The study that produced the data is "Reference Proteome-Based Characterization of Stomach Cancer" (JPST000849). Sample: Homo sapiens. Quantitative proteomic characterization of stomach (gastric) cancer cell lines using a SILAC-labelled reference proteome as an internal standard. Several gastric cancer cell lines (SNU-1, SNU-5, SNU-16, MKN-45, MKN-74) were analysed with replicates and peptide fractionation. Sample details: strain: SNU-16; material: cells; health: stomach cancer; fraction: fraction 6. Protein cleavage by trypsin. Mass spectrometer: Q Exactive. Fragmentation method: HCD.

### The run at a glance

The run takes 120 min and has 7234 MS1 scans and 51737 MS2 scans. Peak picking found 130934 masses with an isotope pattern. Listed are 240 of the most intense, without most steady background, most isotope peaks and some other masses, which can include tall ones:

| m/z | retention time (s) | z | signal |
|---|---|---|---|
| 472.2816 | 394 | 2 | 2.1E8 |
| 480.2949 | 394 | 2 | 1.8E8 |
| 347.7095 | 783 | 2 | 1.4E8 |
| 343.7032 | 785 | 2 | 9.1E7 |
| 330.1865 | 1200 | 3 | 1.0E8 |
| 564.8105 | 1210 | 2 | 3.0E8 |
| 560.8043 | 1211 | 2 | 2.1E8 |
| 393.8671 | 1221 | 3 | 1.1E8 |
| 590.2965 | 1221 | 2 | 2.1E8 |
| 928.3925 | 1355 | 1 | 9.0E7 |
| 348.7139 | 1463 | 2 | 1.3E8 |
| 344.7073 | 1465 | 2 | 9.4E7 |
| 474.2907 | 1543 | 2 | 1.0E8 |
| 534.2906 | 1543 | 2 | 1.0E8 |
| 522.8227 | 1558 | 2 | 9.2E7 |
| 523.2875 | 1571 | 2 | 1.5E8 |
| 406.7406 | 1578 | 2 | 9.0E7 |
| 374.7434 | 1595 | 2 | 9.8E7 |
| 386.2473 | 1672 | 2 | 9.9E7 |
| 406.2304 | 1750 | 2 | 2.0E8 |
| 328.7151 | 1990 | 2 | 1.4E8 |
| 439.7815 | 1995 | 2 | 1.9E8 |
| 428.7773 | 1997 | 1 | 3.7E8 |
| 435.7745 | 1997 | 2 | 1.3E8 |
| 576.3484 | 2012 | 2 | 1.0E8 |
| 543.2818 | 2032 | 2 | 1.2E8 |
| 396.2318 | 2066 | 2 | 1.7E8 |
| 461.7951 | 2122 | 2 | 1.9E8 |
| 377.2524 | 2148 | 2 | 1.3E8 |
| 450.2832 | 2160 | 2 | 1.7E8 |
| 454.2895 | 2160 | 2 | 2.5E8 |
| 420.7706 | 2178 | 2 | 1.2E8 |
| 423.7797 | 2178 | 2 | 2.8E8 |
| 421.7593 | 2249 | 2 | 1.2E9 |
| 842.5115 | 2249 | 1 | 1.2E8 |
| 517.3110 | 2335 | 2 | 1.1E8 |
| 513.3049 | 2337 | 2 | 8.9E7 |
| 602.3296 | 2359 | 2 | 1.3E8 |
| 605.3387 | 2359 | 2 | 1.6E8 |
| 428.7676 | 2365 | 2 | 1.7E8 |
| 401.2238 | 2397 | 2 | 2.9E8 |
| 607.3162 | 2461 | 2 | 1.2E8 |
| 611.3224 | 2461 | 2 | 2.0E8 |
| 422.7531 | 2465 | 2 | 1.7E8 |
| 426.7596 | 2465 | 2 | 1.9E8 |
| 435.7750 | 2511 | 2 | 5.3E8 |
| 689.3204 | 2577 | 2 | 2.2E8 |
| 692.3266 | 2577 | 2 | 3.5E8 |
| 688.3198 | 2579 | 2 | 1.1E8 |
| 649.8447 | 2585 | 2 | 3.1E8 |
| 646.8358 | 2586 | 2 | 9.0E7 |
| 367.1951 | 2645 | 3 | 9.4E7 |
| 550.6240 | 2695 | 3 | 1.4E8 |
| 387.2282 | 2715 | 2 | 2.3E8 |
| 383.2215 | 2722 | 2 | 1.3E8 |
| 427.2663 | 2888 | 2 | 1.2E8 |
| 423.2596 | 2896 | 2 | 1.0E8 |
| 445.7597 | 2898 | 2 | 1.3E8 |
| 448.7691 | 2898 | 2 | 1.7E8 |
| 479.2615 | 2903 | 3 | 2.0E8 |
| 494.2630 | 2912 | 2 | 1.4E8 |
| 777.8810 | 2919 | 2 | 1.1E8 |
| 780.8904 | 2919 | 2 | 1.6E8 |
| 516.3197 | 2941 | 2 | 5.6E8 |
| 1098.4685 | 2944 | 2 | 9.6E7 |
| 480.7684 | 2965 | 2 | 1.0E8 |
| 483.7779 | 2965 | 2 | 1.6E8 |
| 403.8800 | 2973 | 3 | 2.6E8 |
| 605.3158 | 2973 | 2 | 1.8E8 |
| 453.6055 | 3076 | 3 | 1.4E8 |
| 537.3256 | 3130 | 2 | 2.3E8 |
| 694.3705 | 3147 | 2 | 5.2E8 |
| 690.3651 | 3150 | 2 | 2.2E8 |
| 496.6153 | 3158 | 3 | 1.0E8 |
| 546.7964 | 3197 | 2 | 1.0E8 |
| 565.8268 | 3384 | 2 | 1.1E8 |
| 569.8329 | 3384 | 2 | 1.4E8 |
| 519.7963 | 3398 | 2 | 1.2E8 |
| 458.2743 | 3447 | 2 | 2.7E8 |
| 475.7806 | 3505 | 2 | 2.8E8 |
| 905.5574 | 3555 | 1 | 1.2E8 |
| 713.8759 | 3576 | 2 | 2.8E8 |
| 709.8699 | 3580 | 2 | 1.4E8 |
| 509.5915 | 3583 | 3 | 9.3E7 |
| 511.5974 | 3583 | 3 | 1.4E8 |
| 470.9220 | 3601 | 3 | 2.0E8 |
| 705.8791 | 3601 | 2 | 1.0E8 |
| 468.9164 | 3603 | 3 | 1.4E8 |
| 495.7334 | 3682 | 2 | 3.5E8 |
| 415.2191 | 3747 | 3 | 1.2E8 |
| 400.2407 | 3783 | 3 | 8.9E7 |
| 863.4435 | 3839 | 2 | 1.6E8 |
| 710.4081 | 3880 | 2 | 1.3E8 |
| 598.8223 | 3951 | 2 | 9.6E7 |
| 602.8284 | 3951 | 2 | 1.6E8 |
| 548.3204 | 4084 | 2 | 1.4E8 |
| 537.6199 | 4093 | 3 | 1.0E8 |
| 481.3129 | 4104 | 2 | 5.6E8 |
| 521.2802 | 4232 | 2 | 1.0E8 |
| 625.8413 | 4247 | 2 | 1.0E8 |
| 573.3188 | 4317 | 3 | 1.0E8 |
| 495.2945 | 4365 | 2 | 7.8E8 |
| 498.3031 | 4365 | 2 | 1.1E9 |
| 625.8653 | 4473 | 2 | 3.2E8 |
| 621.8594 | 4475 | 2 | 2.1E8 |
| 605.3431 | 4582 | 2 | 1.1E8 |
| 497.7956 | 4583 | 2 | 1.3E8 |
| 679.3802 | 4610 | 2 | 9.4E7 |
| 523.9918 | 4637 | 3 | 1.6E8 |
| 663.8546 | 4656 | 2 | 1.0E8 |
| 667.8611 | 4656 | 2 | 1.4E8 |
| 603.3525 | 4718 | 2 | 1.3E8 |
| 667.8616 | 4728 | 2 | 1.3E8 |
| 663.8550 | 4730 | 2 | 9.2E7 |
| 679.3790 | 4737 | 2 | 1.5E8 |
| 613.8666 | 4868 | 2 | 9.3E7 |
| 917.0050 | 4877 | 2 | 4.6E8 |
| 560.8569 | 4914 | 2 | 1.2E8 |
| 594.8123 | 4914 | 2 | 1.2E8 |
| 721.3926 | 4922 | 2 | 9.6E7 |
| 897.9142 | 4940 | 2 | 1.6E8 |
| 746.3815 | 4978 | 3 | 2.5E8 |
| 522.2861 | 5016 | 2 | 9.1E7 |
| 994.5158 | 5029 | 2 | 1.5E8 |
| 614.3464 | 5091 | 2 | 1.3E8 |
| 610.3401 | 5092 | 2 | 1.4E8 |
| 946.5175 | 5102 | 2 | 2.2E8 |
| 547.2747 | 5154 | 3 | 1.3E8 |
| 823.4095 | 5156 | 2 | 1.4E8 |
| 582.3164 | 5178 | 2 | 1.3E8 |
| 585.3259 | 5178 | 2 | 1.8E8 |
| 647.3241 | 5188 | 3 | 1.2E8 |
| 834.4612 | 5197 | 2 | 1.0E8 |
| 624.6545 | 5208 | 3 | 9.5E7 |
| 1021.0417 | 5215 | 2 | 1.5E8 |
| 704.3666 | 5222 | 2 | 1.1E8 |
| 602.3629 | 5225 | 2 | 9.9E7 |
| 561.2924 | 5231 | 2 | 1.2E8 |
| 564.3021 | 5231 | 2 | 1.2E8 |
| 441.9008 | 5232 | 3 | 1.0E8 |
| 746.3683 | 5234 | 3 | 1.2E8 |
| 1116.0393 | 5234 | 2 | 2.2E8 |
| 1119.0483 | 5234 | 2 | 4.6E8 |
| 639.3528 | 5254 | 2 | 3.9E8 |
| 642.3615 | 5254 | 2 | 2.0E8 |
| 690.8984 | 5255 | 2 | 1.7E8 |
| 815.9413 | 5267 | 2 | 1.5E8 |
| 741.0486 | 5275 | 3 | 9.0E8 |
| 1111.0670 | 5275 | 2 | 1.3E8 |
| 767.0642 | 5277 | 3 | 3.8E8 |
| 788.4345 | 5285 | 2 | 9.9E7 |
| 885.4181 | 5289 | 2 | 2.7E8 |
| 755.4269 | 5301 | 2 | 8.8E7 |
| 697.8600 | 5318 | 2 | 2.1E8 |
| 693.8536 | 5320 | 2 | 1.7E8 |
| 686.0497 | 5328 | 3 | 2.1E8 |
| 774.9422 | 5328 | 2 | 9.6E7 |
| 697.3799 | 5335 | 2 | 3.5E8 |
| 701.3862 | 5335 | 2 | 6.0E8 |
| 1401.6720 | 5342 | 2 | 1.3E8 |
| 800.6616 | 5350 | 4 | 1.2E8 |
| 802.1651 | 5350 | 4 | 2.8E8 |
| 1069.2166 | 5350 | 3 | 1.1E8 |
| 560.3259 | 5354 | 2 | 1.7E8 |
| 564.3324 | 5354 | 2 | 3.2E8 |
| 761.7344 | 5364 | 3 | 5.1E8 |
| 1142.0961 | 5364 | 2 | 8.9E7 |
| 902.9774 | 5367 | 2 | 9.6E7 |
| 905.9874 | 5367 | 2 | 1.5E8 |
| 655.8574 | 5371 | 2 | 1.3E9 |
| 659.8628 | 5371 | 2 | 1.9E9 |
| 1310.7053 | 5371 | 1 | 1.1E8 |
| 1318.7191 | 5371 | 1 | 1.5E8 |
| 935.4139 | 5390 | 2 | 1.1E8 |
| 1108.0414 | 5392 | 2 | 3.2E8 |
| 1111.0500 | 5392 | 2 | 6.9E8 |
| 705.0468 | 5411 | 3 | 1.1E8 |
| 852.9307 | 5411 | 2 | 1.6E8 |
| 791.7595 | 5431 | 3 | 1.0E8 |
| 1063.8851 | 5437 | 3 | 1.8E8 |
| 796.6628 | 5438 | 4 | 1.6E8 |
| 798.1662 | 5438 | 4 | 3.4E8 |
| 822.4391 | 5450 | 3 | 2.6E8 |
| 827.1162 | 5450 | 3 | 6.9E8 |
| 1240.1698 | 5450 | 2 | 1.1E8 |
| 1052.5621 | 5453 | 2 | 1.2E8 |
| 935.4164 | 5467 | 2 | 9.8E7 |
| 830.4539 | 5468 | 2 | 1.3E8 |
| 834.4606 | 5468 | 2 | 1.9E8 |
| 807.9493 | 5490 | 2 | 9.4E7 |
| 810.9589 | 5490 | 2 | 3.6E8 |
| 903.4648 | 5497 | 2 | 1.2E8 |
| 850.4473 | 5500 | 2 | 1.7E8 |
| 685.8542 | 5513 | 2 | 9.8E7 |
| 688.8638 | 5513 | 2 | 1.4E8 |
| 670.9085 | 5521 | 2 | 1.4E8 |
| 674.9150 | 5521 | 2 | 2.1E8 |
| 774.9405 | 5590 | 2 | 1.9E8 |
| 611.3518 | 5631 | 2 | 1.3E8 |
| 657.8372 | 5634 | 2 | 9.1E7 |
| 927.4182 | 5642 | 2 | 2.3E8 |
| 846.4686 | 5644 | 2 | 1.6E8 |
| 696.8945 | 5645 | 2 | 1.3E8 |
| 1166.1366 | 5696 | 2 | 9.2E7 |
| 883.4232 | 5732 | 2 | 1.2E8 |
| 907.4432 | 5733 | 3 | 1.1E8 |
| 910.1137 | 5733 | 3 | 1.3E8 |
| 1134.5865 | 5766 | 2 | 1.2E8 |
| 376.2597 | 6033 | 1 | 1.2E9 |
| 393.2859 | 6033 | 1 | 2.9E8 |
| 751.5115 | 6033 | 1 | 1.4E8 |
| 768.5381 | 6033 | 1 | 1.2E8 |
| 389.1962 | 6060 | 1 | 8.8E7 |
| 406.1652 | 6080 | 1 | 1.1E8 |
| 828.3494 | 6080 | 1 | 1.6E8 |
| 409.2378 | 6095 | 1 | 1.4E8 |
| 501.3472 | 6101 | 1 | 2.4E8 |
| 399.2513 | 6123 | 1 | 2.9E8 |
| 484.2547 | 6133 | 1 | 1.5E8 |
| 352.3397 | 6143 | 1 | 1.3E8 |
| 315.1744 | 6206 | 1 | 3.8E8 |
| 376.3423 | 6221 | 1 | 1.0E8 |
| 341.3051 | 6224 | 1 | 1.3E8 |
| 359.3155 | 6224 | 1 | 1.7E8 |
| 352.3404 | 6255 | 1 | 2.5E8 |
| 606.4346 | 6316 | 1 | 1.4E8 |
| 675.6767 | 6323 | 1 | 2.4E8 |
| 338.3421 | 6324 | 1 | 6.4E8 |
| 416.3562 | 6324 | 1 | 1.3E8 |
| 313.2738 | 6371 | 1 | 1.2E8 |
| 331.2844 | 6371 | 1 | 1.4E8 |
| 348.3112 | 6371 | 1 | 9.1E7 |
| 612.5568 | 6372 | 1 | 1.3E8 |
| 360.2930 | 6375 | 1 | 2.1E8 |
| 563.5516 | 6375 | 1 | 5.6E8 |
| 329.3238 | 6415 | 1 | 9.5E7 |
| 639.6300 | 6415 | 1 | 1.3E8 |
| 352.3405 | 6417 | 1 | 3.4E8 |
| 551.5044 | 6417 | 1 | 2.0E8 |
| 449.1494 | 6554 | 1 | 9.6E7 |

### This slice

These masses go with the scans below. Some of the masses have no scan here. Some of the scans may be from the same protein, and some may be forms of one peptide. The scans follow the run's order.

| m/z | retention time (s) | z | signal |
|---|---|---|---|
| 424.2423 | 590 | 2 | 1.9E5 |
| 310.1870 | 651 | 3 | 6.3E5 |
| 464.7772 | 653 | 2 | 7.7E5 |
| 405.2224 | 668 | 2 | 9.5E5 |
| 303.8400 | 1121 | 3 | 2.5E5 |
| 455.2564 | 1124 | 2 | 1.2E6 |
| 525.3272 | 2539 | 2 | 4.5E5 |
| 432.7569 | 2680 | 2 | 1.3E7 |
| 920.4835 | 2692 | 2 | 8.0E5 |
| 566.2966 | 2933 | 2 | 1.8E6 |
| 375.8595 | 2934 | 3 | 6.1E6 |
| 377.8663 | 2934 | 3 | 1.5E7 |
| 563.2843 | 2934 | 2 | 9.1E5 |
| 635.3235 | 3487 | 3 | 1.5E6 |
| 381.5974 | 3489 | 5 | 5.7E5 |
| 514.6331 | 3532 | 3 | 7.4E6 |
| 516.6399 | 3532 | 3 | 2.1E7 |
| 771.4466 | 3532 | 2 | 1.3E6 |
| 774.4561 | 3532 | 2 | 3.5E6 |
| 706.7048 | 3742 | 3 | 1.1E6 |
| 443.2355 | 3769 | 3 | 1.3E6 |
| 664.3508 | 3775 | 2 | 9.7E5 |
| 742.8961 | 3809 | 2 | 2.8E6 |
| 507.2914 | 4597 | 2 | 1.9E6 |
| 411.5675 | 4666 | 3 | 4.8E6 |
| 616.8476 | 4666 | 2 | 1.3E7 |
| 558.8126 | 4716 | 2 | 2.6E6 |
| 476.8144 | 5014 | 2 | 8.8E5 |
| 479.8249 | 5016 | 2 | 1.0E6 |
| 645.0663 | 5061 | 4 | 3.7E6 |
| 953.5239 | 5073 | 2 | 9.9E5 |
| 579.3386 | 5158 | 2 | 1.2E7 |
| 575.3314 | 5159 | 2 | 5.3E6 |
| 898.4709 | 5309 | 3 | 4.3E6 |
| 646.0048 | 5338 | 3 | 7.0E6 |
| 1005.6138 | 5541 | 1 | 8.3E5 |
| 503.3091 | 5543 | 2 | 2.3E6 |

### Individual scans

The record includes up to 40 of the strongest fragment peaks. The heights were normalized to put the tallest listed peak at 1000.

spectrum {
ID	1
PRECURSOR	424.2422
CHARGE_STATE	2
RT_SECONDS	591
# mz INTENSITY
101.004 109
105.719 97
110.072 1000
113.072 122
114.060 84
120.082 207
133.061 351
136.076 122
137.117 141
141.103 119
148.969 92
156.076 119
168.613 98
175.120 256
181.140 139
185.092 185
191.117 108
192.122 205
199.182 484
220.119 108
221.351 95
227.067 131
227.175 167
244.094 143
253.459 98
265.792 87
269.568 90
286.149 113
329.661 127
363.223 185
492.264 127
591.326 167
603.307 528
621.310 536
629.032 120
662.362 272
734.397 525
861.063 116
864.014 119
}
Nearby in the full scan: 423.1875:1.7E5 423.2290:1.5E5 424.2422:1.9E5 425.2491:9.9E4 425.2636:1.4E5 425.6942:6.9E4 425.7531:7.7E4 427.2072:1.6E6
Plausible peptides:
  LLEEHAK(+8) [tentative, 60%]
  LLEM(ox)GLR [doubtful, 35%]
More than one peptide fits the precursor and some of the fragments.
From: B-cell receptor-associated protein 31 (BCAP31, P51572), if the peptide is right
What each peak is (first sequence):
110.072 imm(H)
137.117 y1-H2O
199.182 a2
227.175 b2
363.223 y3
492.264 y4
603.307 y5-H2O
621.310 y5
734.397 y6

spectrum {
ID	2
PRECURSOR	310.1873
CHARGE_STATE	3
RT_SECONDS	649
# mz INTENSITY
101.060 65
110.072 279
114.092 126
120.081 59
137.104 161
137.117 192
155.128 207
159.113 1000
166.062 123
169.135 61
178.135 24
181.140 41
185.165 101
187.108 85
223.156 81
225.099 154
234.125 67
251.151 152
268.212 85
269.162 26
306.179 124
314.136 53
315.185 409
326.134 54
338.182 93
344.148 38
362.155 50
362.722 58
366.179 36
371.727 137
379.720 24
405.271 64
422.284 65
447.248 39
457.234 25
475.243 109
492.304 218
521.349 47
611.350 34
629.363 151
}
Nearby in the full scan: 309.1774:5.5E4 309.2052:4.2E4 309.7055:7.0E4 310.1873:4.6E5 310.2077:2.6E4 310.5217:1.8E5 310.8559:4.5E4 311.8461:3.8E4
Plausible peptides:
  SVIHSHIK(+8) [confident, 99%]
From: Gamma-interferon-inducible protein 16 (IFI16, Q16666)
What each peak is:
110.072 imm(H)
137.117 y1-H2O
155.128 y1
159.113 a2
187.108 b2
223.156 int(IH-CO)
225.099 int(HS)
251.151 int(IH)
268.212 y2
306.179 y5-H2O 2+
315.185 y5 2+
338.182 int(IHS)
362.722 y6-H2O 2+
371.727 y6 2+
405.271 y3
475.243 int(IHSH)
492.304 y4
611.350 y5-H2O
629.363 y5

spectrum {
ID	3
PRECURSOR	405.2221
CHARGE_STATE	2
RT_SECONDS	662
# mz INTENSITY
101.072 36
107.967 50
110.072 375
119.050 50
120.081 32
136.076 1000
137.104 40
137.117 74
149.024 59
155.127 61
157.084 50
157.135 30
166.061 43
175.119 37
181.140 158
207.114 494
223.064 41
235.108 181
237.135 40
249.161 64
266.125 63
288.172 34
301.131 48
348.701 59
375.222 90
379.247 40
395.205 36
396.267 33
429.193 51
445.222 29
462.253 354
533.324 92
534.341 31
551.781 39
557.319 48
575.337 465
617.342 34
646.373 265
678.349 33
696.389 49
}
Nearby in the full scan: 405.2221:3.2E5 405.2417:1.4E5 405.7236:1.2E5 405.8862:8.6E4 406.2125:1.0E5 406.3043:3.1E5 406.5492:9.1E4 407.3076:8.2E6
Plausible peptides:
  YALSGHR(+6) [confident, 99%]
From: Platelet-activating factor acetylhydrolase IB subunit beta (PAFAH1B1, P43034)
What each peak is:
110.072 imm(H)
136.076 imm(Y)
181.140 y1
207.114 a2
235.108 b2
288.172 y5 2+
375.222 y3
395.205 int(LSGH)
445.222 y4-NH3
462.253 y4
575.337 y5
646.373 y6

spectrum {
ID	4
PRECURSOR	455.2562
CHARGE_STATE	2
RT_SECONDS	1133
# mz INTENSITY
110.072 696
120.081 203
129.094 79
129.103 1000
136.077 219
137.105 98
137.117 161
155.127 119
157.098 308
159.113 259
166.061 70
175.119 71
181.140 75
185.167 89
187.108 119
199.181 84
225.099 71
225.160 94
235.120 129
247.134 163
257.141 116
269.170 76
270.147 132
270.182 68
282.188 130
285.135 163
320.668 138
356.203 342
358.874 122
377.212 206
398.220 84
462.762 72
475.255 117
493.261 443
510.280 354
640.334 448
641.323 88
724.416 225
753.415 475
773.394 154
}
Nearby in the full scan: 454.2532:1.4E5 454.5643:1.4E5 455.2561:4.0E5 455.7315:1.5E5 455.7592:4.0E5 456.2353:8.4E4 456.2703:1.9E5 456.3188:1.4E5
Plausible peptides:
  GVLFHSGGK(+8) [confident, 99%]
From: Platelet-activating factor acetylhydrolase IB subunit beta (PAFAH1B1, P43034)
What each peak is:
110.072 imm(H)
120.081 imm(F)
129.103 a2
137.117 y1-H2O
155.127 y1
157.098 b2
225.099 int(HS)
247.134 y5 2+
257.141 int(FH-CO)
269.170 y3
270.182 b3
285.135 int(FH)
320.668 y6 2+
356.203 y4
377.212 y7 2+
398.220 int(LFH)
475.255 y5-H2O
493.261 y5
640.334 y6
753.415 y7

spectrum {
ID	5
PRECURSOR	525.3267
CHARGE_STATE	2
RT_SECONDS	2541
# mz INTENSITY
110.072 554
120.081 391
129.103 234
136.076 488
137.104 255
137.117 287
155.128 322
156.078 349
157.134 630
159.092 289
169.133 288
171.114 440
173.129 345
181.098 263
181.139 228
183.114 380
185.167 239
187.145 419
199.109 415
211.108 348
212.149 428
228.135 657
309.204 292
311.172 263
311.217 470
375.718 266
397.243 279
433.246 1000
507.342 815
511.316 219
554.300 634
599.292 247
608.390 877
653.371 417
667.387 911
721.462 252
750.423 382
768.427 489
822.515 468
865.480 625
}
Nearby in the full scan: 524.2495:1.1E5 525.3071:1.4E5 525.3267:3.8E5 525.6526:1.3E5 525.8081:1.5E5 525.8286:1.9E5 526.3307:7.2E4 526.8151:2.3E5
Plausible peptides:
  LNTITPVVGK(+8) [confident, 99%]
From: Chromodomain-helicase-DNA-binding protein 8 (CHD8, Q9HCK8)
What each peak is:
137.117 y1-H2O
155.128 y1
211.108 b2-NH3
212.149 y2
228.135 b2
311.172 b3-H2O
311.217 y3
397.243 int(TPVV)
507.342 y5
608.390 y6
721.462 y7
822.515 y8

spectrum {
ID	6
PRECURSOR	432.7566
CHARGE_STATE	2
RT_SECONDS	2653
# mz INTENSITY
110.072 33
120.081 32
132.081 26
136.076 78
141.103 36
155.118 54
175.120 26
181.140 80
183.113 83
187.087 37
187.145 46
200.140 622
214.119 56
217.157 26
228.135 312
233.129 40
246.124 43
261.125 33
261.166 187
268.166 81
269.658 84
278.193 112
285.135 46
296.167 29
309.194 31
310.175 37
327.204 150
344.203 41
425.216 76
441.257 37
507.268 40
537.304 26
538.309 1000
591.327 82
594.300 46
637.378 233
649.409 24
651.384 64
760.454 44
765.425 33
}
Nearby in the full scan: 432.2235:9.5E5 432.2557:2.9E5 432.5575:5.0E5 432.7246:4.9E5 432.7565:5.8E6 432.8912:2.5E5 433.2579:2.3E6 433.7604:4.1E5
Plausible peptides:
  NLVM(ox)PLR(+6) [tentative, 60%]
From: Calcium-activated potassium channel subunit alpha-1 (KCNMA1, Q12791), if the peptide is right
What each peak is:
181.140 y1
200.140 a2
228.135 b2
269.658 y4 2+
309.194 b3-H2O
310.175 b3-NH3
327.204 b3
538.309 y4
637.378 y5

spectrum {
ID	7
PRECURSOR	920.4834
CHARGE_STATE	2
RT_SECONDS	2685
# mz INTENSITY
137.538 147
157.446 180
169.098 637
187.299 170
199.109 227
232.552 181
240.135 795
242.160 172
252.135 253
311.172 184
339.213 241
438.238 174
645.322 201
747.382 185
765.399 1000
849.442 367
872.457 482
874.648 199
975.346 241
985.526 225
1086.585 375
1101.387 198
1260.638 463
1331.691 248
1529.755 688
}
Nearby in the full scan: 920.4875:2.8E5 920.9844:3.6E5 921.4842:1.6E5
Plausible peptides:
  AAPAPTASSTININTSTSK(+8) [confident, 99%]
From: CDK2-associated and cullin domain-containing protein 1 (CACUL1, Q86Y37)
What each peak is:
169.098 int(AP)
199.109 int(PT)
240.135 b3
242.160 y2
311.172 b4
438.238 int(PAPTA)
645.322 y6
765.399 y15 2+
849.442 y17 2+
872.457 y8
985.526 y9
1086.585 y10
1260.638 y12
1331.691 y13

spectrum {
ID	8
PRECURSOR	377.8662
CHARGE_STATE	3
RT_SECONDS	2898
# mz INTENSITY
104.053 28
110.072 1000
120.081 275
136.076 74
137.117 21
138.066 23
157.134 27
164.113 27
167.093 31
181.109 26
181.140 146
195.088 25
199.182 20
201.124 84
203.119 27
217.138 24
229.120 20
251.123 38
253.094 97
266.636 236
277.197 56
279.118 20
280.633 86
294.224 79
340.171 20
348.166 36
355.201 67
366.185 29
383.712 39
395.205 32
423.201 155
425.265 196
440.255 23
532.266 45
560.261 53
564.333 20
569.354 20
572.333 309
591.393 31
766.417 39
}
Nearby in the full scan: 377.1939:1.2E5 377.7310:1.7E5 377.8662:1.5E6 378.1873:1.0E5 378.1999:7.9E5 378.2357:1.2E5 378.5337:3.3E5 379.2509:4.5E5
Plausible peptides:
  HDLGHFMLR(+6) [confident, 99%]
From: Flavin reductase (NADPH) (BLVRB, P30043)
What each peak is:
104.053 imm(M)
110.072 imm(H)
120.081 imm(F)
164.113 y1-NH3
167.093 int(GH-CO)
181.140 y1
195.088 int(GH)
201.124 int(DL-CO)
229.120 int(DL)
251.123 int(FM-CO)
253.094 b2
277.197 y2-NH3
279.118 int(FM)
280.633 b5 2+
294.224 y2
348.166 b3-H2O
355.201 y5 2+
383.712 y6 2+
395.205 a4
423.201 b4
425.265 y3
440.255 y7 2+
532.266 a5
560.261 b5
572.333 y4
766.417 y6

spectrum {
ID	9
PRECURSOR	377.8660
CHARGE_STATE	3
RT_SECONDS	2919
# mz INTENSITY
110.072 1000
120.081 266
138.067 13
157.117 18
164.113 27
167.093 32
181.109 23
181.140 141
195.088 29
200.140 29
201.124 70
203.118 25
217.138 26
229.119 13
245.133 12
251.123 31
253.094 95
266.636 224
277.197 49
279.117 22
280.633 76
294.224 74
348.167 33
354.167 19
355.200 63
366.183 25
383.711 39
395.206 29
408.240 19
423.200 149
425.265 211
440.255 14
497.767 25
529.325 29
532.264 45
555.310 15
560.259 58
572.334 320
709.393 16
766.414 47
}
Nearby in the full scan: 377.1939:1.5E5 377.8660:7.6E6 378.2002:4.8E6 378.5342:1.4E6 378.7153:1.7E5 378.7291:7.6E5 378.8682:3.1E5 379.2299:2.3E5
The same precursor as scan 8 and at about the same time. Shared peaks include that scan's y1, y2, y3, y4, y5 2+, y6, y6 2+ and y7 2+.
Plausible peptides:
  HDLGHFMLR(+6) [confident, 99%]
From: Flavin reductase (NADPH) (BLVRB, P30043)
What each peak is:
110.072 imm(H)
120.081 imm(F)
164.113 y1-NH3
167.093 int(GH-CO)
181.140 y1
195.088 int(GH)
201.124 int(DL-CO)
217.138 int(ML-CO)
229.119 int(DL)
245.133 int(ML)
251.123 int(FM-CO)
253.094 b2
277.197 y2-NH3
279.117 int(FM)
280.633 b5 2+
294.224 y2
348.167 b3-H2O
354.167 b6 2+
355.200 y5 2+
383.711 y6 2+
395.206 a4
408.240 y3-NH3
423.200 b4
425.265 y3
440.255 y7 2+
497.767 y8 2+
532.264 a5
555.310 y4-NH3
560.259 b5
572.334 y4
709.393 y5
766.414 y6

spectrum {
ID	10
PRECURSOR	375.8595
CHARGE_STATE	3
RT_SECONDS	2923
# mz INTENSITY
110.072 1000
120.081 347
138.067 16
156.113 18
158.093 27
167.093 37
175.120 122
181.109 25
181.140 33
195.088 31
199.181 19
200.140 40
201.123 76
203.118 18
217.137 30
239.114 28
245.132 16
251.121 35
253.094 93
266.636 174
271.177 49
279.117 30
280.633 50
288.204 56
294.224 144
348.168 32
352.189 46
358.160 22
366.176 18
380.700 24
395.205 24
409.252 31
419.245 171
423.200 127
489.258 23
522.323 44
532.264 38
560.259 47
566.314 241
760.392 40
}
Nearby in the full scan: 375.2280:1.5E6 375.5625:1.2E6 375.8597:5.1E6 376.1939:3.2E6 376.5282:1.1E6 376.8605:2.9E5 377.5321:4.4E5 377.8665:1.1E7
Relative to scan 9, the neutral mass is about 6.02 Da lighter. Shared peaks include that scan's b2, b4, b5 and b5 2+. Moved by the same mass, divided by the ion's charge: that scan's y1 to 175.120, y2 to 288.204, y3 to 419.245, y4 to 566.314, y5 2+ to 352.189.
Plausible peptides:
  HDLGHFMLR [confident, 99%]
From: Flavin reductase (NADPH) (BLVRB, P30043)
What each peak is:
110.072 imm(H)
120.081 imm(F)
158.093 y1-NH3
167.093 int(GH-CO)
175.120 y1
195.088 int(GH)
217.137 int(ML-CO)
245.132 int(ML)
251.121 int(FM-CO)
253.094 b2
271.177 y2-NH3
279.117 int(FM)
280.633 b5 2+
288.204 y2
348.168 b3-H2O
352.189 y5 2+
366.176 b3
380.700 y6 2+
395.205 a4
419.245 y3
423.200 b4
532.264 a5
560.259 b5
566.314 y4
760.392 y6

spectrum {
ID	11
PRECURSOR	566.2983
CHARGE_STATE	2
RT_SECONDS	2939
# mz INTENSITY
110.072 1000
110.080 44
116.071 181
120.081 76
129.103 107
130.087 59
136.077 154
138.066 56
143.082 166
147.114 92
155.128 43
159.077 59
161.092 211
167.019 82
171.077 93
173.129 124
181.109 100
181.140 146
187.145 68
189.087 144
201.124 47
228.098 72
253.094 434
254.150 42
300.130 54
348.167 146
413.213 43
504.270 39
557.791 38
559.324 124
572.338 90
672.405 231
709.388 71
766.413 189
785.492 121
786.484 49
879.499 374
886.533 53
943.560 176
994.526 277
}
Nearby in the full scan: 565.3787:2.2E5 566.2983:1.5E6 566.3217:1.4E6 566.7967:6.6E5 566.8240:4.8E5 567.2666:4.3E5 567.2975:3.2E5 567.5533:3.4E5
Same neutral mass as scan 8, at another charge. The peaks in common include scan 8's b2, y1, y4 and y6.
Plausible peptides:
  HDLGHFMLR(+6) [confident, 99%]
From: Flavin reductase (NADPH) (BLVRB, P30043)
What each peak is:
110.072 imm(H)
120.081 imm(F)
181.140 y1
253.094 b2
348.167 b3-H2O
572.338 y4
709.388 y5
766.413 y6
879.499 y7
994.526 y8

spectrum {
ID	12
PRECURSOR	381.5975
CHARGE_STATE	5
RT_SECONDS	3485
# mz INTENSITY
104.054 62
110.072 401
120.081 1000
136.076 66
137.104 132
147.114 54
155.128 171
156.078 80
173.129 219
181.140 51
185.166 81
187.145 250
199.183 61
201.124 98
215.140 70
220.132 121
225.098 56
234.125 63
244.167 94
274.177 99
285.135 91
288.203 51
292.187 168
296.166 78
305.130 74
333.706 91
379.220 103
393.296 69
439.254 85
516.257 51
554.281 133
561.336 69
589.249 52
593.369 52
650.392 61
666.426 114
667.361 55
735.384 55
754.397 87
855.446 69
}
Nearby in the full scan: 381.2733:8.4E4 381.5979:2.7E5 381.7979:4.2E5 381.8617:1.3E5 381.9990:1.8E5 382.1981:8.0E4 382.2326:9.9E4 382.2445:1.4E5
Plausible peptides:
  TLNAHEHFVTSLDFHK(+8) [confident, 99%]
From: Platelet-activating factor acetylhydrolase IB subunit beta (PAFAH1B1, P43034)
What each peak is:
110.072 imm(H)
120.081 imm(F)
155.128 y1
173.129 int(VT-CO)
187.145 a2
201.124 int(VT)
215.140 b2
220.132 y3 2+
274.177 y2-H2O
285.135 int(HF)
292.187 y2
439.254 y3
516.257 b9-H2O 2+
554.281 y4
667.361 y5
754.397 y6
855.446 y7

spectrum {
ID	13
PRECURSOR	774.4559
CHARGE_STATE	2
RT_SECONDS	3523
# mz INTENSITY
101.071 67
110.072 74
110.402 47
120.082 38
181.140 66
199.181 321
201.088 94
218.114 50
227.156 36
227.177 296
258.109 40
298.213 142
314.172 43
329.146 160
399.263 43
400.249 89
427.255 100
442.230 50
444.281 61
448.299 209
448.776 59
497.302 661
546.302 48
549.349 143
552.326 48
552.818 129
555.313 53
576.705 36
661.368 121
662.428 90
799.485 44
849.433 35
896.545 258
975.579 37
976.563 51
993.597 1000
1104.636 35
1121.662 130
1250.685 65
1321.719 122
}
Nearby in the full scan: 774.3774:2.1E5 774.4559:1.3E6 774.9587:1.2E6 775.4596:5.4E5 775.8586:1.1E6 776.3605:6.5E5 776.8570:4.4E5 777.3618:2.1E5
Plausible peptides:
  LIAEQPPHLTPGIR(+6) [confident, 99%]
From: Phosphoserine phosphatase (PSPH, P78330)
What each peak is:
101.071 imm(Q)
110.072 imm(H)
181.140 y1
199.181 a2
201.088 int(AE)
227.177 b2
258.109 int(EQ)
298.213 b3
314.172 int(IAE)
329.146 int(AEQ)
399.263 a4
400.249 y7 2+
427.255 b4
442.230 int(IAEQ)
448.299 y4
448.776 y8 2+
497.302 y9 2+
546.302 int(PPHLT)
549.349 y5
552.326 y10-H2O 2+
552.818 y10-NH3 2+
555.313 b5
661.368 y12 2+
662.428 y6
799.485 y7
896.545 y8
975.579 y9-H2O
976.563 y9-NH3
993.597 y9
1104.636 y10-NH3
1121.662 y10
1250.685 y11
1321.719 y12

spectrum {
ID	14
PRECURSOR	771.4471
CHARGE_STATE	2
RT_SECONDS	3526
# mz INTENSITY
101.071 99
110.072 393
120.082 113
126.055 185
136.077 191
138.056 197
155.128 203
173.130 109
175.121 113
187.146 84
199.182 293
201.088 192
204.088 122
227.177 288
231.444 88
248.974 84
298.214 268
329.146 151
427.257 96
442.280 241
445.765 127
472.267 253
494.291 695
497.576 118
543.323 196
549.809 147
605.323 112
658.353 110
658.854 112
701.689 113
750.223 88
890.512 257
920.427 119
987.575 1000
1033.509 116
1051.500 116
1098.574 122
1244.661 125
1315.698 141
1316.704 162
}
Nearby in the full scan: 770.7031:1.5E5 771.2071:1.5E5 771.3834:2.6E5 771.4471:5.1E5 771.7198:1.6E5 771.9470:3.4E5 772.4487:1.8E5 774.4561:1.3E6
Against scan 13, the neutral mass is about 6.02 Da lighter. Shared peaks include that scan's b2, b3 and b4. Shifted by that mass, divided by the ion's charge: scan 13's y1 to 175.121, y4 to 442.280, y5 to 543.323, y8 to 890.512, y8 2+ to 445.765.
Plausible peptides:
  LIAEQPPHLTPGIR [confident, 99%]
From: Phosphoserine phosphatase (PSPH, P78330)
What each peak is:
101.071 imm(Q)
110.072 imm(H)
175.121 y1
199.182 a2
201.088 int(AE)
227.177 b2
298.214 b3
329.146 int(AEQ)
427.257 b4
442.280 y4
445.765 y8 2+
494.291 y9 2+
543.323 y5
549.809 y10-NH3 2+
658.353 y12 2+
658.854 y12 2+ iso1
890.512 y8
987.575 y9
1244.661 y11
1315.698 y12
1316.704 y12 iso1

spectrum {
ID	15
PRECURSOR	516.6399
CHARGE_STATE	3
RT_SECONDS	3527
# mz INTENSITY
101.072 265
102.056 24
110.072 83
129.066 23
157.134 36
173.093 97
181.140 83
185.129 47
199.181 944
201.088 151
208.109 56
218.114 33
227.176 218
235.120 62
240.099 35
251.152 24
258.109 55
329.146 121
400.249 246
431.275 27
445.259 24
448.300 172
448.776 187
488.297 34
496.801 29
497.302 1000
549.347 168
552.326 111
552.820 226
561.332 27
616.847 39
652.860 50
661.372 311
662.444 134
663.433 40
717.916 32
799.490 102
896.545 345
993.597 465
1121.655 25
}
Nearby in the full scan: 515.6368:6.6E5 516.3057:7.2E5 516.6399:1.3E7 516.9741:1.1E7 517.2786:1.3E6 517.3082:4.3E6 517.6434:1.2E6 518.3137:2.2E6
Same neutral mass as scan 13, in a different charge state and at about the same time. Recurring here: that scan's y7, y7 2+, y8, y8 2+, y9, y9 2+, y10 and y12 2+.
Plausible peptides:
  LIAEQPPHLTPGIR(+6) [confident, 99%]
From: Phosphoserine phosphatase (PSPH, P78330)
What each peak is:
101.072 imm(Q)
102.056 imm(E)
110.072 imm(H)
157.134 int(IA-CO)
173.093 int(AE-CO)
181.140 y1
185.129 int(IA)
199.181 a2
201.088 int(AE)
227.176 b2
235.120 int(PH)
240.099 int(EQ-H2O)
251.152 int(HL)
258.109 int(EQ)
329.146 int(AEQ)
400.249 y7 2+
431.275 y4-NH3
445.259 int(PPHL)
448.300 y4
448.776 y8 2+
488.297 y9-H2O 2+
497.302 y9 2+
549.347 y5
552.326 y10-H2O 2+
552.820 y10-NH3 2+
561.332 y10 2+
616.847 y11-H2O 2+
652.860 y12-NH3 2+
661.372 y12 2+
717.916 y13 2+
799.490 y7
896.545 y8
993.597 y9
1121.655 y10

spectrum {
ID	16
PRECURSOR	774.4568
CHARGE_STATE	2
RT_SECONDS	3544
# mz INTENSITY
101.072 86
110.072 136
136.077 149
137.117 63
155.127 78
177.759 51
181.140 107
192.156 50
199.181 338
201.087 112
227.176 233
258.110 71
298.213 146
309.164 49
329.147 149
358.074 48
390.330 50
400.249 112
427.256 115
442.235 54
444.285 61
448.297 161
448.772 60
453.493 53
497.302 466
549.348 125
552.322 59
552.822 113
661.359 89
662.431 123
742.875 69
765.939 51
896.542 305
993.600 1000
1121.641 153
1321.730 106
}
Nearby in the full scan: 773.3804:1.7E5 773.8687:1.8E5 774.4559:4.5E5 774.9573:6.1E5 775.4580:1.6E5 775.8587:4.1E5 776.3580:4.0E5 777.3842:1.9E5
Same neutral mass as scan 15, at another charge and at about the same time. The peaks in common include scan 15's y4, y5, y7 2+, y8, y8 2+, y9, y9 2+ and y10.
Plausible peptides:
  LIAEQPPHLTPGIR(+6) [confident, 99%]
From: Phosphoserine phosphatase (PSPH, P78330)
What each peak is:
101.072 imm(Q)
110.072 imm(H)
181.140 y1
199.181 a2
201.087 int(AE)
227.176 b2
258.110 int(EQ)
298.213 b3
329.147 int(AEQ)
400.249 y7 2+
427.256 b4
448.297 y4
448.772 y8 2+
497.302 y9 2+
549.348 y5
552.322 y10-H2O 2+
552.822 y10-NH3 2+
662.431 y6
765.939 p-NH3 2+
896.542 y8
993.600 y9
1121.641 y10
1321.730 y12

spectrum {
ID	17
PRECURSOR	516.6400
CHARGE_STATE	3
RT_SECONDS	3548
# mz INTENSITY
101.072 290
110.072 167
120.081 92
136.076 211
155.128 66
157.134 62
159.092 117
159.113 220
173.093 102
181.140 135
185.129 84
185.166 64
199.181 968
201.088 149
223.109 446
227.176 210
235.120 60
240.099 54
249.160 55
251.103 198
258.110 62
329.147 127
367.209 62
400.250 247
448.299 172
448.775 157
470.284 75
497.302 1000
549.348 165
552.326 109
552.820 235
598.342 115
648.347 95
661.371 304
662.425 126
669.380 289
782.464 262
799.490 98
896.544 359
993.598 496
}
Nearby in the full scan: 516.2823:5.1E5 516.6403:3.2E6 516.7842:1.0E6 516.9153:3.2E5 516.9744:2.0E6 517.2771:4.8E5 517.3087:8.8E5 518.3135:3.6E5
The same precursor as scan 15 and at about the same time. Recurring here: that scan's y5, y7, y7 2+, y8, y8 2+, y9, y9 2+ and y12 2+.
Plausible peptides:
  LIAEQPPHLTPGIR(+6) [confident, 99%]
From: Phosphoserine phosphatase (PSPH, P78330)
What each peak is:
101.072 imm(Q)
110.072 imm(H)
157.134 int(IA-CO)
173.093 int(AE-CO)
181.140 y1
185.129 int(IA)
199.181 a2
201.088 int(AE)
227.176 b2
235.120 int(PH)
240.099 int(EQ-H2O)
258.110 int(EQ)
329.147 int(AEQ)
400.250 y7 2+
448.299 y4
448.775 y8 2+
497.302 y9 2+
549.348 y5
552.326 y10-H2O 2+
552.820 y10-NH3 2+
661.371 y12 2+
662.425 y6
782.464 y7-NH3
799.490 y7
896.544 y8
993.598 y9

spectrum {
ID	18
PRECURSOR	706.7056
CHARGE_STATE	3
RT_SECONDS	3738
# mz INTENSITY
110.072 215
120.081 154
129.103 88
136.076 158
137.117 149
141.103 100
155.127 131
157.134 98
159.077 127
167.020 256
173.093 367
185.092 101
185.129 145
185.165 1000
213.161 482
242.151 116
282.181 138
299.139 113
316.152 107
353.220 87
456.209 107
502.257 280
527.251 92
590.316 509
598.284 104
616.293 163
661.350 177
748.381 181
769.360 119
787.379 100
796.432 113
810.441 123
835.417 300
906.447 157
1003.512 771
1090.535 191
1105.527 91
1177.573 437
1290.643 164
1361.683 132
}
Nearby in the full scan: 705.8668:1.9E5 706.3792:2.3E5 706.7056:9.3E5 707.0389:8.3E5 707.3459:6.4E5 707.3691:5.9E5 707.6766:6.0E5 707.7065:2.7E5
Plausible peptides:
  VLSASEVAALSSPASSAPHSGGK(+8) [confident, 99%]
From: Chromodomain-helicase-DNA-binding protein 8 (CHD8, Q9HCK8)
What each peak is:
110.072 imm(H)
137.117 y1-H2O
155.127 y1
157.134 int(AL-CO)
159.077 int(SA)
185.092 int(SP)
185.129 int(AL)
185.165 a2
213.161 b2
242.151 int(VAA)
282.181 b3-H2O
316.152 int(SEV)
353.220 b4-H2O
502.257 y11 2+
590.316 y6
661.350 y7
748.381 y8
810.441 b9-H2O
835.417 y9
906.447 y10
1003.512 y11
1090.535 y12
1177.573 y13
1290.643 y14
1361.683 y15

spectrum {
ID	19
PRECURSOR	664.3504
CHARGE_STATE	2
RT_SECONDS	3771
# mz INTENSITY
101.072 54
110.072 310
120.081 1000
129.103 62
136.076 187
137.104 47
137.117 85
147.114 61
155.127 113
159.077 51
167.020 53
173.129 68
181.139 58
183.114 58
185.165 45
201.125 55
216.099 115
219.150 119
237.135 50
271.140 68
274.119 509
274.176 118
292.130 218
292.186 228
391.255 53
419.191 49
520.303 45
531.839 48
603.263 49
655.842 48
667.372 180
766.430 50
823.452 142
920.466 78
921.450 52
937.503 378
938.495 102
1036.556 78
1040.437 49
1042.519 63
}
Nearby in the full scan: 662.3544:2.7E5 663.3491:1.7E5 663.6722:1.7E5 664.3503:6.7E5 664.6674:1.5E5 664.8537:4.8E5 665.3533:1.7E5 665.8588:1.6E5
Plausible peptides:
  GSFVNGVFEVHK(+8) [confident, 99%]
From: Gamma-interferon-inducible protein 16 (IFI16, Q16666)
What each peak is:
110.072 imm(H)
120.081 imm(F)
137.117 y1-H2O
155.127 y1
237.135 int(VH)
271.140 int(VNG)
274.119 b3-H2O
274.176 y2-H2O
292.130 b3
292.186 y2
391.255 y3
520.303 y4
655.842 p-NH3 2+
667.372 y5
766.430 y6
823.452 y7
920.466 y8-NH3
937.503 y8
1036.556 y9

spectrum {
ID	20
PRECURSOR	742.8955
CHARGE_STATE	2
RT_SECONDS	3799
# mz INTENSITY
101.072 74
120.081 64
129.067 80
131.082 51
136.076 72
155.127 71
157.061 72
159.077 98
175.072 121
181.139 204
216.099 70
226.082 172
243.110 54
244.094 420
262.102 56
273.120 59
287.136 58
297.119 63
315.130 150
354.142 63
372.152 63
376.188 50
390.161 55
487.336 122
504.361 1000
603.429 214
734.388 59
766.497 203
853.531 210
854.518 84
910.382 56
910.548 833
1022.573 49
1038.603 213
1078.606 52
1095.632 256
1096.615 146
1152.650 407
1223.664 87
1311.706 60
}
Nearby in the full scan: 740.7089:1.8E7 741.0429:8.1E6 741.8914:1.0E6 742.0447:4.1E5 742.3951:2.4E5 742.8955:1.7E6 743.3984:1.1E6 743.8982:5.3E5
Plausible peptides:
  SSSAGGQGSYVPLLR(+6) [confident, 99%]
From: Lipolysis-stimulated lipoprotein receptor (LSR, Q86X29)
What each peak is:
101.072 imm(Q)
129.067 int(AG)
131.082 int(SA-CO)
136.076 imm(Y)
157.061 b2-H2O
159.077 int(SA)
175.072 b2
181.139 y1
216.099 int(SAG)
243.110 int(GGQ)
244.094 b3-H2O
262.102 b3
273.120 int(QGS)
315.130 b4-H2O
372.152 b5-H2O
390.161 b5
487.336 y4-NH3
504.361 y4
603.429 y5
734.388 p-NH3 2+
766.497 y6
853.531 y7
910.548 y8
1038.603 y9
1078.606 y10-NH3
1095.632 y10
1152.650 y11
1223.664 y12

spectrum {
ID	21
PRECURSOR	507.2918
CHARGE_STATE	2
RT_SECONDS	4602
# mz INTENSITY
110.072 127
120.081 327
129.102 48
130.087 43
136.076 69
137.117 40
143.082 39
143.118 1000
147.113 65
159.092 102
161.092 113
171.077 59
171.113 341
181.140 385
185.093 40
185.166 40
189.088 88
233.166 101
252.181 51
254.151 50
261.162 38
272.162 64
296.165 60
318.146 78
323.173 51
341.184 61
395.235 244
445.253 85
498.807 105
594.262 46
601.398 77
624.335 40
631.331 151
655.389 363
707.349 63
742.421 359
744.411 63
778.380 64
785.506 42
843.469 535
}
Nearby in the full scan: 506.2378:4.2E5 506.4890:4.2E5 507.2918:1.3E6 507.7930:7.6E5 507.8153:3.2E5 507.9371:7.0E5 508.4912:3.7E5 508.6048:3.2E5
Plausible peptides:
  GITSFLVDR(+6) [confident, 99%]
From: Short/branched chain specific acyl-CoA dehydrogenase, mitochondrial (ACADSB, P45954)
What each peak is:
120.081 imm(F)
143.118 a2
161.092 int(TS-CO)
171.077 int(TS-H2O)
171.113 b2
181.140 y1
189.088 int(TS)
233.166 int(FL-CO)
254.151 b3-H2O
261.162 int(FL)
272.162 b3
296.165 y2
341.184 b4-H2O
395.235 y3
655.389 y5
742.421 y6
843.469 y7

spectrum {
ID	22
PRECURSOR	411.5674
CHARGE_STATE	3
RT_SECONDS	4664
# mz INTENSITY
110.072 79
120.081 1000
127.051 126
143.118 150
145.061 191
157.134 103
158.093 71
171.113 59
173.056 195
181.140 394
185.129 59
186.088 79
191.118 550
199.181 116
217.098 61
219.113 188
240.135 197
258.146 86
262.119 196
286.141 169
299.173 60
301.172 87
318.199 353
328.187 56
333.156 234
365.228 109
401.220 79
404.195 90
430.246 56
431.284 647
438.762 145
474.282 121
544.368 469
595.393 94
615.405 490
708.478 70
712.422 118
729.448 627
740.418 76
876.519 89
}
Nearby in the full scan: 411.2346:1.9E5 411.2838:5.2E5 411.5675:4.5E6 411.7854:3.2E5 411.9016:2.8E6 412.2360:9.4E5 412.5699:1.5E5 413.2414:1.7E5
Plausible peptides:
  DGLAFNALIHR(+6) [confident, 99%]
From: Alpha-actinin-4 (ACTN4, O43707) (or a close relative)
What each peak is:
110.072 imm(H)
120.081 imm(F)
143.118 int(GL-CO)
145.061 a2
157.134 int(LA-CO)
158.093 int(NA-CO)
171.113 int(GL)
173.056 b2
181.140 y1
185.129 int(LA)
186.088 int(NA)
191.118 int(AF-CO)
219.113 int(AF)
258.146 a3
262.119 int(FN)
286.141 b3
299.173 int(NAL)
301.172 y2-NH3
318.199 y2
333.156 int(AFN)
365.228 y6 2+
404.195 int(AFNA)
430.246 y7-NH3 2+
431.284 y3
438.762 y7 2+
474.282 y8 2+
544.368 y4
615.405 y5
712.422 y6-NH3
729.448 y6
876.519 y7

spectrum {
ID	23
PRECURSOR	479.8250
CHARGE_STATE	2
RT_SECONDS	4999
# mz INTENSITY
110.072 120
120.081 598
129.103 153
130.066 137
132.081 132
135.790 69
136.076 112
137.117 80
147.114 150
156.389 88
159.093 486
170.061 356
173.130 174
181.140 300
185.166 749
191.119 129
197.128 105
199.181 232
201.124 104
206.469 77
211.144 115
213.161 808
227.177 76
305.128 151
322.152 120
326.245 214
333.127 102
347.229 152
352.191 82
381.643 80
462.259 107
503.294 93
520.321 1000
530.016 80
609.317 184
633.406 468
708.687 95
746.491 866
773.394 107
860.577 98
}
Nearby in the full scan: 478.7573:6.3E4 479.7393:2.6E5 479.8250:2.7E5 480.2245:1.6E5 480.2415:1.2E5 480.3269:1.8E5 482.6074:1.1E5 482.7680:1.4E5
Plausible peptides:
  VLLLPLER(+6) [confident, 98%]
From: E3 ubiquitin-protein ligase UBR5 (UBR5, O95071)
What each peak is:
181.140 y1
185.166 a2
199.181 int(LL-CO)
211.144 int(LP)
213.161 b2
227.177 int(LL)
326.245 b3
503.294 y4-NH3
520.321 y4
633.406 y5
746.491 y6

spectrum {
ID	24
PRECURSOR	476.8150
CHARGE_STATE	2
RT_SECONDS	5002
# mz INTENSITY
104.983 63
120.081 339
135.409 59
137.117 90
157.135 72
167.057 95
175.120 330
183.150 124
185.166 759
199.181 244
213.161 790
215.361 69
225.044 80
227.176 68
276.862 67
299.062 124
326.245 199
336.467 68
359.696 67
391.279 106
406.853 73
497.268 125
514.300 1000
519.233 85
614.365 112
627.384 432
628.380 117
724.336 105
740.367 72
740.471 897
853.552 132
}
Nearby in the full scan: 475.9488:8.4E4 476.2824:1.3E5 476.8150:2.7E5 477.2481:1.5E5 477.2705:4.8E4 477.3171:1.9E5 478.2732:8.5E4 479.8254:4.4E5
Relative to scan 23, the neutral mass is about 6.02 Da lighter. Recurring here: that scan's b2 and b3. Moved by the same mass: scan 23's y1 to 175.120, y4 to 514.300, y5 to 627.384, y6 to 740.471.
Plausible peptides:
  VLLLPLER [confident, 99%]
From: E3 ubiquitin-protein ligase UBR5 (UBR5, O95071)
What each peak is:
175.120 y1
185.166 a2
199.181 int(LL-CO)
213.161 b2
227.176 int(LL)
326.245 b3
514.300 y4
627.384 y5
740.471 y6
853.552 y7

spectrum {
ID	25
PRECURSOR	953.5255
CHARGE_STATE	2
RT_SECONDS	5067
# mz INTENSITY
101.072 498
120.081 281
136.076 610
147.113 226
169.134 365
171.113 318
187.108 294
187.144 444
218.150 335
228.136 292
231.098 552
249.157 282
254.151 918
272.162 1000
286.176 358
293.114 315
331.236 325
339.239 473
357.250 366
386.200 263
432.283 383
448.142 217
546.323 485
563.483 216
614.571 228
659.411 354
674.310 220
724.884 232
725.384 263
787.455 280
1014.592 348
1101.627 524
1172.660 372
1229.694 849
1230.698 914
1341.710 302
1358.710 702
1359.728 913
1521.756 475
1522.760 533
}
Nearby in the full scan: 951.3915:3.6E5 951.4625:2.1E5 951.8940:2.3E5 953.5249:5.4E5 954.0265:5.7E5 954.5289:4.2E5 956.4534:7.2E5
Plausible peptides:
  IGTIYEGASNIQLNTIAK [confident, 99%]
From: Short/branched chain specific acyl-CoA dehydrogenase, mitochondrial (ACADSB, P45954)
What each peak is:
101.072 imm(Q)
136.076 imm(Y)
147.113 y1
171.113 b2
218.150 y2
228.136 int(NI)
254.151 b3-H2O
272.162 b3
286.176 int(TIA)
293.114 int(YE)
331.236 y3
432.283 y4
546.323 y5
659.411 y6
787.455 y7
1014.592 y9
1101.627 y10
1172.660 y11
1229.694 y12
1230.698 y12 iso1
1341.710 y13-NH3
1358.710 y13

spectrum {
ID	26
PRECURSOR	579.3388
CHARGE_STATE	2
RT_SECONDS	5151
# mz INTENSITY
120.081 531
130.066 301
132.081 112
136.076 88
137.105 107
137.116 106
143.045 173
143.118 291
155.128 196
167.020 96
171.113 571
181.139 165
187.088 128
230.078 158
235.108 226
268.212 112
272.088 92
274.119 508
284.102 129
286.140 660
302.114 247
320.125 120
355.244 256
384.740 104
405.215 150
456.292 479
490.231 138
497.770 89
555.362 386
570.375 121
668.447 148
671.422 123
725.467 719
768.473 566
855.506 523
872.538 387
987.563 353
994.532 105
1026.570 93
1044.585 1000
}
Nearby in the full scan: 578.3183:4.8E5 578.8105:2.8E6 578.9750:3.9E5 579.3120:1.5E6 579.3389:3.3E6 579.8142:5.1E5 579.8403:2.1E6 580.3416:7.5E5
Plausible peptides:
  IGDFGLVTSLK(+8) [confident, 99%]
From: Interferon-induced, double-stranded RNA-activated protein kinase (EIF2AK2, P19525)
What each peak is:
120.081 imm(F)
137.116 y1-H2O
143.118 a2
155.128 y1
171.113 b2
268.212 y2
286.140 b3
320.125 int(GDF)
355.244 y3
456.292 y4
490.231 b5
555.362 y5
668.447 y6
725.467 y7
855.506 y8-NH3
872.538 y8
987.563 y9
1026.570 y10-H2O
1044.585 y10

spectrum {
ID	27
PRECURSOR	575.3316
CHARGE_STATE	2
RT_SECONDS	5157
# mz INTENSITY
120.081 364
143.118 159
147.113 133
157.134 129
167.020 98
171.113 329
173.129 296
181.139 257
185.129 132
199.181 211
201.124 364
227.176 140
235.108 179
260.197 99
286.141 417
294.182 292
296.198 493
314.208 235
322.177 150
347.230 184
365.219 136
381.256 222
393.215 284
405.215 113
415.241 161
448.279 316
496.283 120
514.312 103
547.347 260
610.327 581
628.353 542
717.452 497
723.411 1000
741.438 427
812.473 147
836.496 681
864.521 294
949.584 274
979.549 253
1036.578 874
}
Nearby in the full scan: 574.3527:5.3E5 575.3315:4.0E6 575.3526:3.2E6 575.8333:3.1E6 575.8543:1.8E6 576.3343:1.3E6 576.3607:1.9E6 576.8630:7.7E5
Relative to scan 26, the neutral mass is about 8.01 Da lighter. Recurring here: that scan's b2 and b3. Moved by the same mass: scan 26's y1 to 147.113, y2 to 260.197, y3 to 347.230, y4 to 448.279, y5 to 547.347.
Plausible peptides:
  IGDFGLVTSLK [confident, 99%]
From: Interferon-induced, double-stranded RNA-activated protein kinase (EIF2AK2, P19525)
What each peak is:
120.081 imm(F)
143.118 a2
147.113 y1
171.113 b2
260.197 y2
286.141 b3
296.198 int(LVT-H2O)
314.208 int(LVT)
347.230 y3
448.279 y4
547.347 y5
717.452 y7
864.521 y8
979.549 y9
1036.578 y10

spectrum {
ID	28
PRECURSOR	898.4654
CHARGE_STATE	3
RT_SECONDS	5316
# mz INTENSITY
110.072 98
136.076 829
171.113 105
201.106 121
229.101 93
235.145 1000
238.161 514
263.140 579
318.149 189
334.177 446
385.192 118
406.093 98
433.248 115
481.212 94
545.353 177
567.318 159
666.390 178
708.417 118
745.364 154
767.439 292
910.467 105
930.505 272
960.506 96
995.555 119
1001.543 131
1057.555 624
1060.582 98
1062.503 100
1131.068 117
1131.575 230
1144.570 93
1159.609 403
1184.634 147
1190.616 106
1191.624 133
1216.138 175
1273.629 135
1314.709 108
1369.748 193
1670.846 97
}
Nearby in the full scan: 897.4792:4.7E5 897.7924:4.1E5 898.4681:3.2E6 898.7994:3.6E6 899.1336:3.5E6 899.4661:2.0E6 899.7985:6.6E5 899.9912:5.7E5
Plausible peptides:
  YVAVM(ox)PPHIGDQPLTGAYTVTLDGR(+6) [confident, 99%]
From: Flavin reductase (NADPH) (BLVRB, P30043)
What each peak is:
110.072 imm(H)
136.076 imm(Y)
171.113 int(VA)
235.145 a2
238.161 y2
263.140 b2
318.149 int(AVM(ox))
334.177 b3
433.248 b4
567.318 y5
666.390 y6
767.439 y7
930.505 y8
960.506 y18 2+
1001.543 y9
1057.555 y20 2+
1131.068 y21 2+
1131.575 y21 2+ iso1
1159.609 y11
1216.138 y23 2+
1369.748 y13

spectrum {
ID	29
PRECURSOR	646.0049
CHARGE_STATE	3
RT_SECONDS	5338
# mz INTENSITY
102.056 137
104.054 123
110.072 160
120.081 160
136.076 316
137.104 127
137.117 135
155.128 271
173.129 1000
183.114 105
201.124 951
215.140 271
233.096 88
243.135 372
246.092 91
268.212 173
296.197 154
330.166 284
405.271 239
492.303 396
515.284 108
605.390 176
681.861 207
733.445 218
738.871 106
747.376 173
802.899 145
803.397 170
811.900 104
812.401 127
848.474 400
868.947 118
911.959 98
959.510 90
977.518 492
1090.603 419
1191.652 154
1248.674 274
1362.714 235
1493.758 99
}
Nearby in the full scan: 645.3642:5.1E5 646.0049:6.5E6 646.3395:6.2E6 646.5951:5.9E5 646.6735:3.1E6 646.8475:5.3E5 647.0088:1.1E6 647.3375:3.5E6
Plausible peptides:
  ISIEMNGTLEDQLSHLK(+8) [confident, 99%]
From: Alpha-actinin-4 (ACTN4, O43707)
What each peak is:
102.056 imm(E)
104.054 imm(M)
110.072 imm(H)
137.117 y1-H2O
155.128 y1
173.129 a2
183.114 b2-H2O
201.124 b2
215.140 int(TL)
243.135 int(IE)
246.092 int(MN)
268.212 y2
296.197 b3-H2O
330.166 int(SIE)
405.271 y3
492.303 y4
605.390 y5
681.861 y12 2+
733.445 y6
738.871 y13-NH3 2+
747.376 y13 2+
802.899 y14-H2O 2+
803.397 y14-NH3 2+
811.900 y14 2+
812.401 y14 2+ iso1
848.474 y7
911.959 y16 2+
959.510 y8-H2O
977.518 y8
1090.603 y9
1191.652 y10
1248.674 y11
1362.714 y12
1493.758 y13

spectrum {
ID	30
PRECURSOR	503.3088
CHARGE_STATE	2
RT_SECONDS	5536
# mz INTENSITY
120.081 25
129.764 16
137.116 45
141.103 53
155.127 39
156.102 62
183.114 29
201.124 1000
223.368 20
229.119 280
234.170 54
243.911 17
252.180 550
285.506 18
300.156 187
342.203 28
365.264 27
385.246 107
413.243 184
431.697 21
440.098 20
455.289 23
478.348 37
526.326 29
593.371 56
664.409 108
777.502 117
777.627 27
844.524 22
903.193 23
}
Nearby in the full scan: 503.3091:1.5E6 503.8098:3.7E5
Plausible peptides:
  DILADLIPK(+8) [confident, 99%]
From: Citrate synthase, mitochondrial (CS, O75390)
What each peak is:
137.116 y1-H2O
155.127 y1
201.124 a2
229.119 b2
234.170 y2-H2O
252.180 y2
300.156 int(LAD)
342.203 b3
365.264 y3
385.246 a4
413.243 b4
478.348 y4
593.371 y5
664.409 y6
777.502 y7

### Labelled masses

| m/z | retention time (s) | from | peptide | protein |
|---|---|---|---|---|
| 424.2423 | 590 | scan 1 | LLEEHAK(+8) (uncertain) | BCAP31, if the peptide is right |
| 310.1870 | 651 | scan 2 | SVIHSHIK(+8) | IFI16 |
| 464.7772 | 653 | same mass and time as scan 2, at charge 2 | SVIHSHIK(+8) | IFI16 |
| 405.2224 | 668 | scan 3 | YALSGHR(+6) | PAFAH1B1 |
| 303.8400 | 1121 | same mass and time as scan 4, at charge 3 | GVLFHSGGK(+8) | PAFAH1B1 |
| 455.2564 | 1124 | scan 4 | GVLFHSGGK(+8) | PAFAH1B1 |
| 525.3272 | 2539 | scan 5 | LNTITPVVGK(+8) | CHD8 |
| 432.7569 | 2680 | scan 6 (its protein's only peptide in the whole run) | NLVM(ox)PLR(+6) (uncertain) | KCNMA1, if the peptide is right (rests on one peptide) |
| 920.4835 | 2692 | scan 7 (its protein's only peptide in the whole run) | AAPAPTASSTININTSTSK(+8) | CACUL1 (rests on one peptide) |
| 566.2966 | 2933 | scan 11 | HDLGHFMLR(+6) | BLVRB |
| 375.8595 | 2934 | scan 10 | HDLGHFMLR | BLVRB |
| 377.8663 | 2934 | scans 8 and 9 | HDLGHFMLR(+6) | BLVRB |
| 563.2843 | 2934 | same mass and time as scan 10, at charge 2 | HDLGHFMLR | BLVRB |
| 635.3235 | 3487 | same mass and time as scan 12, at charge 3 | TLNAHEHFVTSLDFHK(+8) | PAFAH1B1 |
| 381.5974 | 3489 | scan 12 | TLNAHEHFVTSLDFHK(+8) | PAFAH1B1 |
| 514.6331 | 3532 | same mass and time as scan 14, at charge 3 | LIAEQPPHLTPGIR | PSPH |
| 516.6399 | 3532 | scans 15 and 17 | LIAEQPPHLTPGIR(+6) | PSPH |
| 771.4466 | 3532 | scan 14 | LIAEQPPHLTPGIR | PSPH |
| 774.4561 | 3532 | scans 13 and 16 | LIAEQPPHLTPGIR(+6) | PSPH |
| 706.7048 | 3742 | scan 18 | VLSASEVAALSSPASSAPHSGGK(+8) | CHD8 |
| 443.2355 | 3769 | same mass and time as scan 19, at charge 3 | GSFVNGVFEVHK(+8) | IFI16 |
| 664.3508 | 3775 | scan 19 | GSFVNGVFEVHK(+8) | IFI16 |
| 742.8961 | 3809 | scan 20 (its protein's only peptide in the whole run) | SSSAGGQGSYVPLLR(+6) | LSR (rests on one peptide) |
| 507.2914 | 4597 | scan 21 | GITSFLVDR(+6) | ACADSB |
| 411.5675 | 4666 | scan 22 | DGLAFNALIHR(+6) | ACTN4 (or a close relative) |
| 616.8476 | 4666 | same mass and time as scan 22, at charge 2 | DGLAFNALIHR(+6) | ACTN4 (or a close relative) |
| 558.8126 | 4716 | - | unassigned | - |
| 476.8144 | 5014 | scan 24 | VLLLPLER | UBR5 |
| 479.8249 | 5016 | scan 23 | VLLLPLER(+6) | UBR5 |
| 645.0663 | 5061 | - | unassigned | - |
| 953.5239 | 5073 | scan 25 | IGTIYEGASNIQLNTIAK | ACADSB |
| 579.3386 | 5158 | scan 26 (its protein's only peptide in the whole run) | IGDFGLVTSLK(+8) | EIF2AK2 (rests on one peptide) |
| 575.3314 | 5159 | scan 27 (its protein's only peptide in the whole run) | IGDFGLVTSLK | EIF2AK2 (rests on one peptide) |
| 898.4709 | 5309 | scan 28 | YVAVM(ox)PPHIGDQPLTGAYTVTLDGR(+6) | BLVRB |
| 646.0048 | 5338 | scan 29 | ISIEMNGTLEDQLSHLK(+8) | ACTN4 |
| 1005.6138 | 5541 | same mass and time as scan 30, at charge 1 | DILADLIPK(+8) | CS |
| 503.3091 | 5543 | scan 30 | DILADLIPK(+8) | CS |

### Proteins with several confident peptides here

- Scans 2 and 19: 2 peptides of Gamma-interferon-inducible protein 16 (IFI16, Q16666). These scans cover residues 684-695 and 752-759 of its 785 residues.
- Scans 3, 4 and 12: 3 peptides of Platelet-activating factor acetylhydrolase IB subunit beta (PAFAH1B1, P43034). These scans cover residues 102-108, 343-351 and 375-390 of its 410 residues.
- Scans 5 and 18: 2 peptides of Chromodomain-helicase-DNA-binding protein 8 (CHD8, Q9HCK8). These scans cover residues 421-443 and 533-542 of its 2581 residues.
- Scans 8, 9, 10, 11 and 28: 2 peptides of Flavin reductase (NADPH) (BLVRB, P30043). These scans cover residues 146-170 and 179-187 of its 206 residues.
- Scans 21 and 25: 2 peptides of Short/branched chain specific acyl-CoA dehydrogenase, mitochondrial (ACADSB, P45954). These scans cover residues 231-239 and 409-426 of its 432 residues.
- Scans 22 and 29: 2 peptides of Alpha-actinin-4 (ACTN4, O43707). These scans cover residues 194-204 and 675-691 of its 911 residues. 1 of the peptides could also come from a close relative.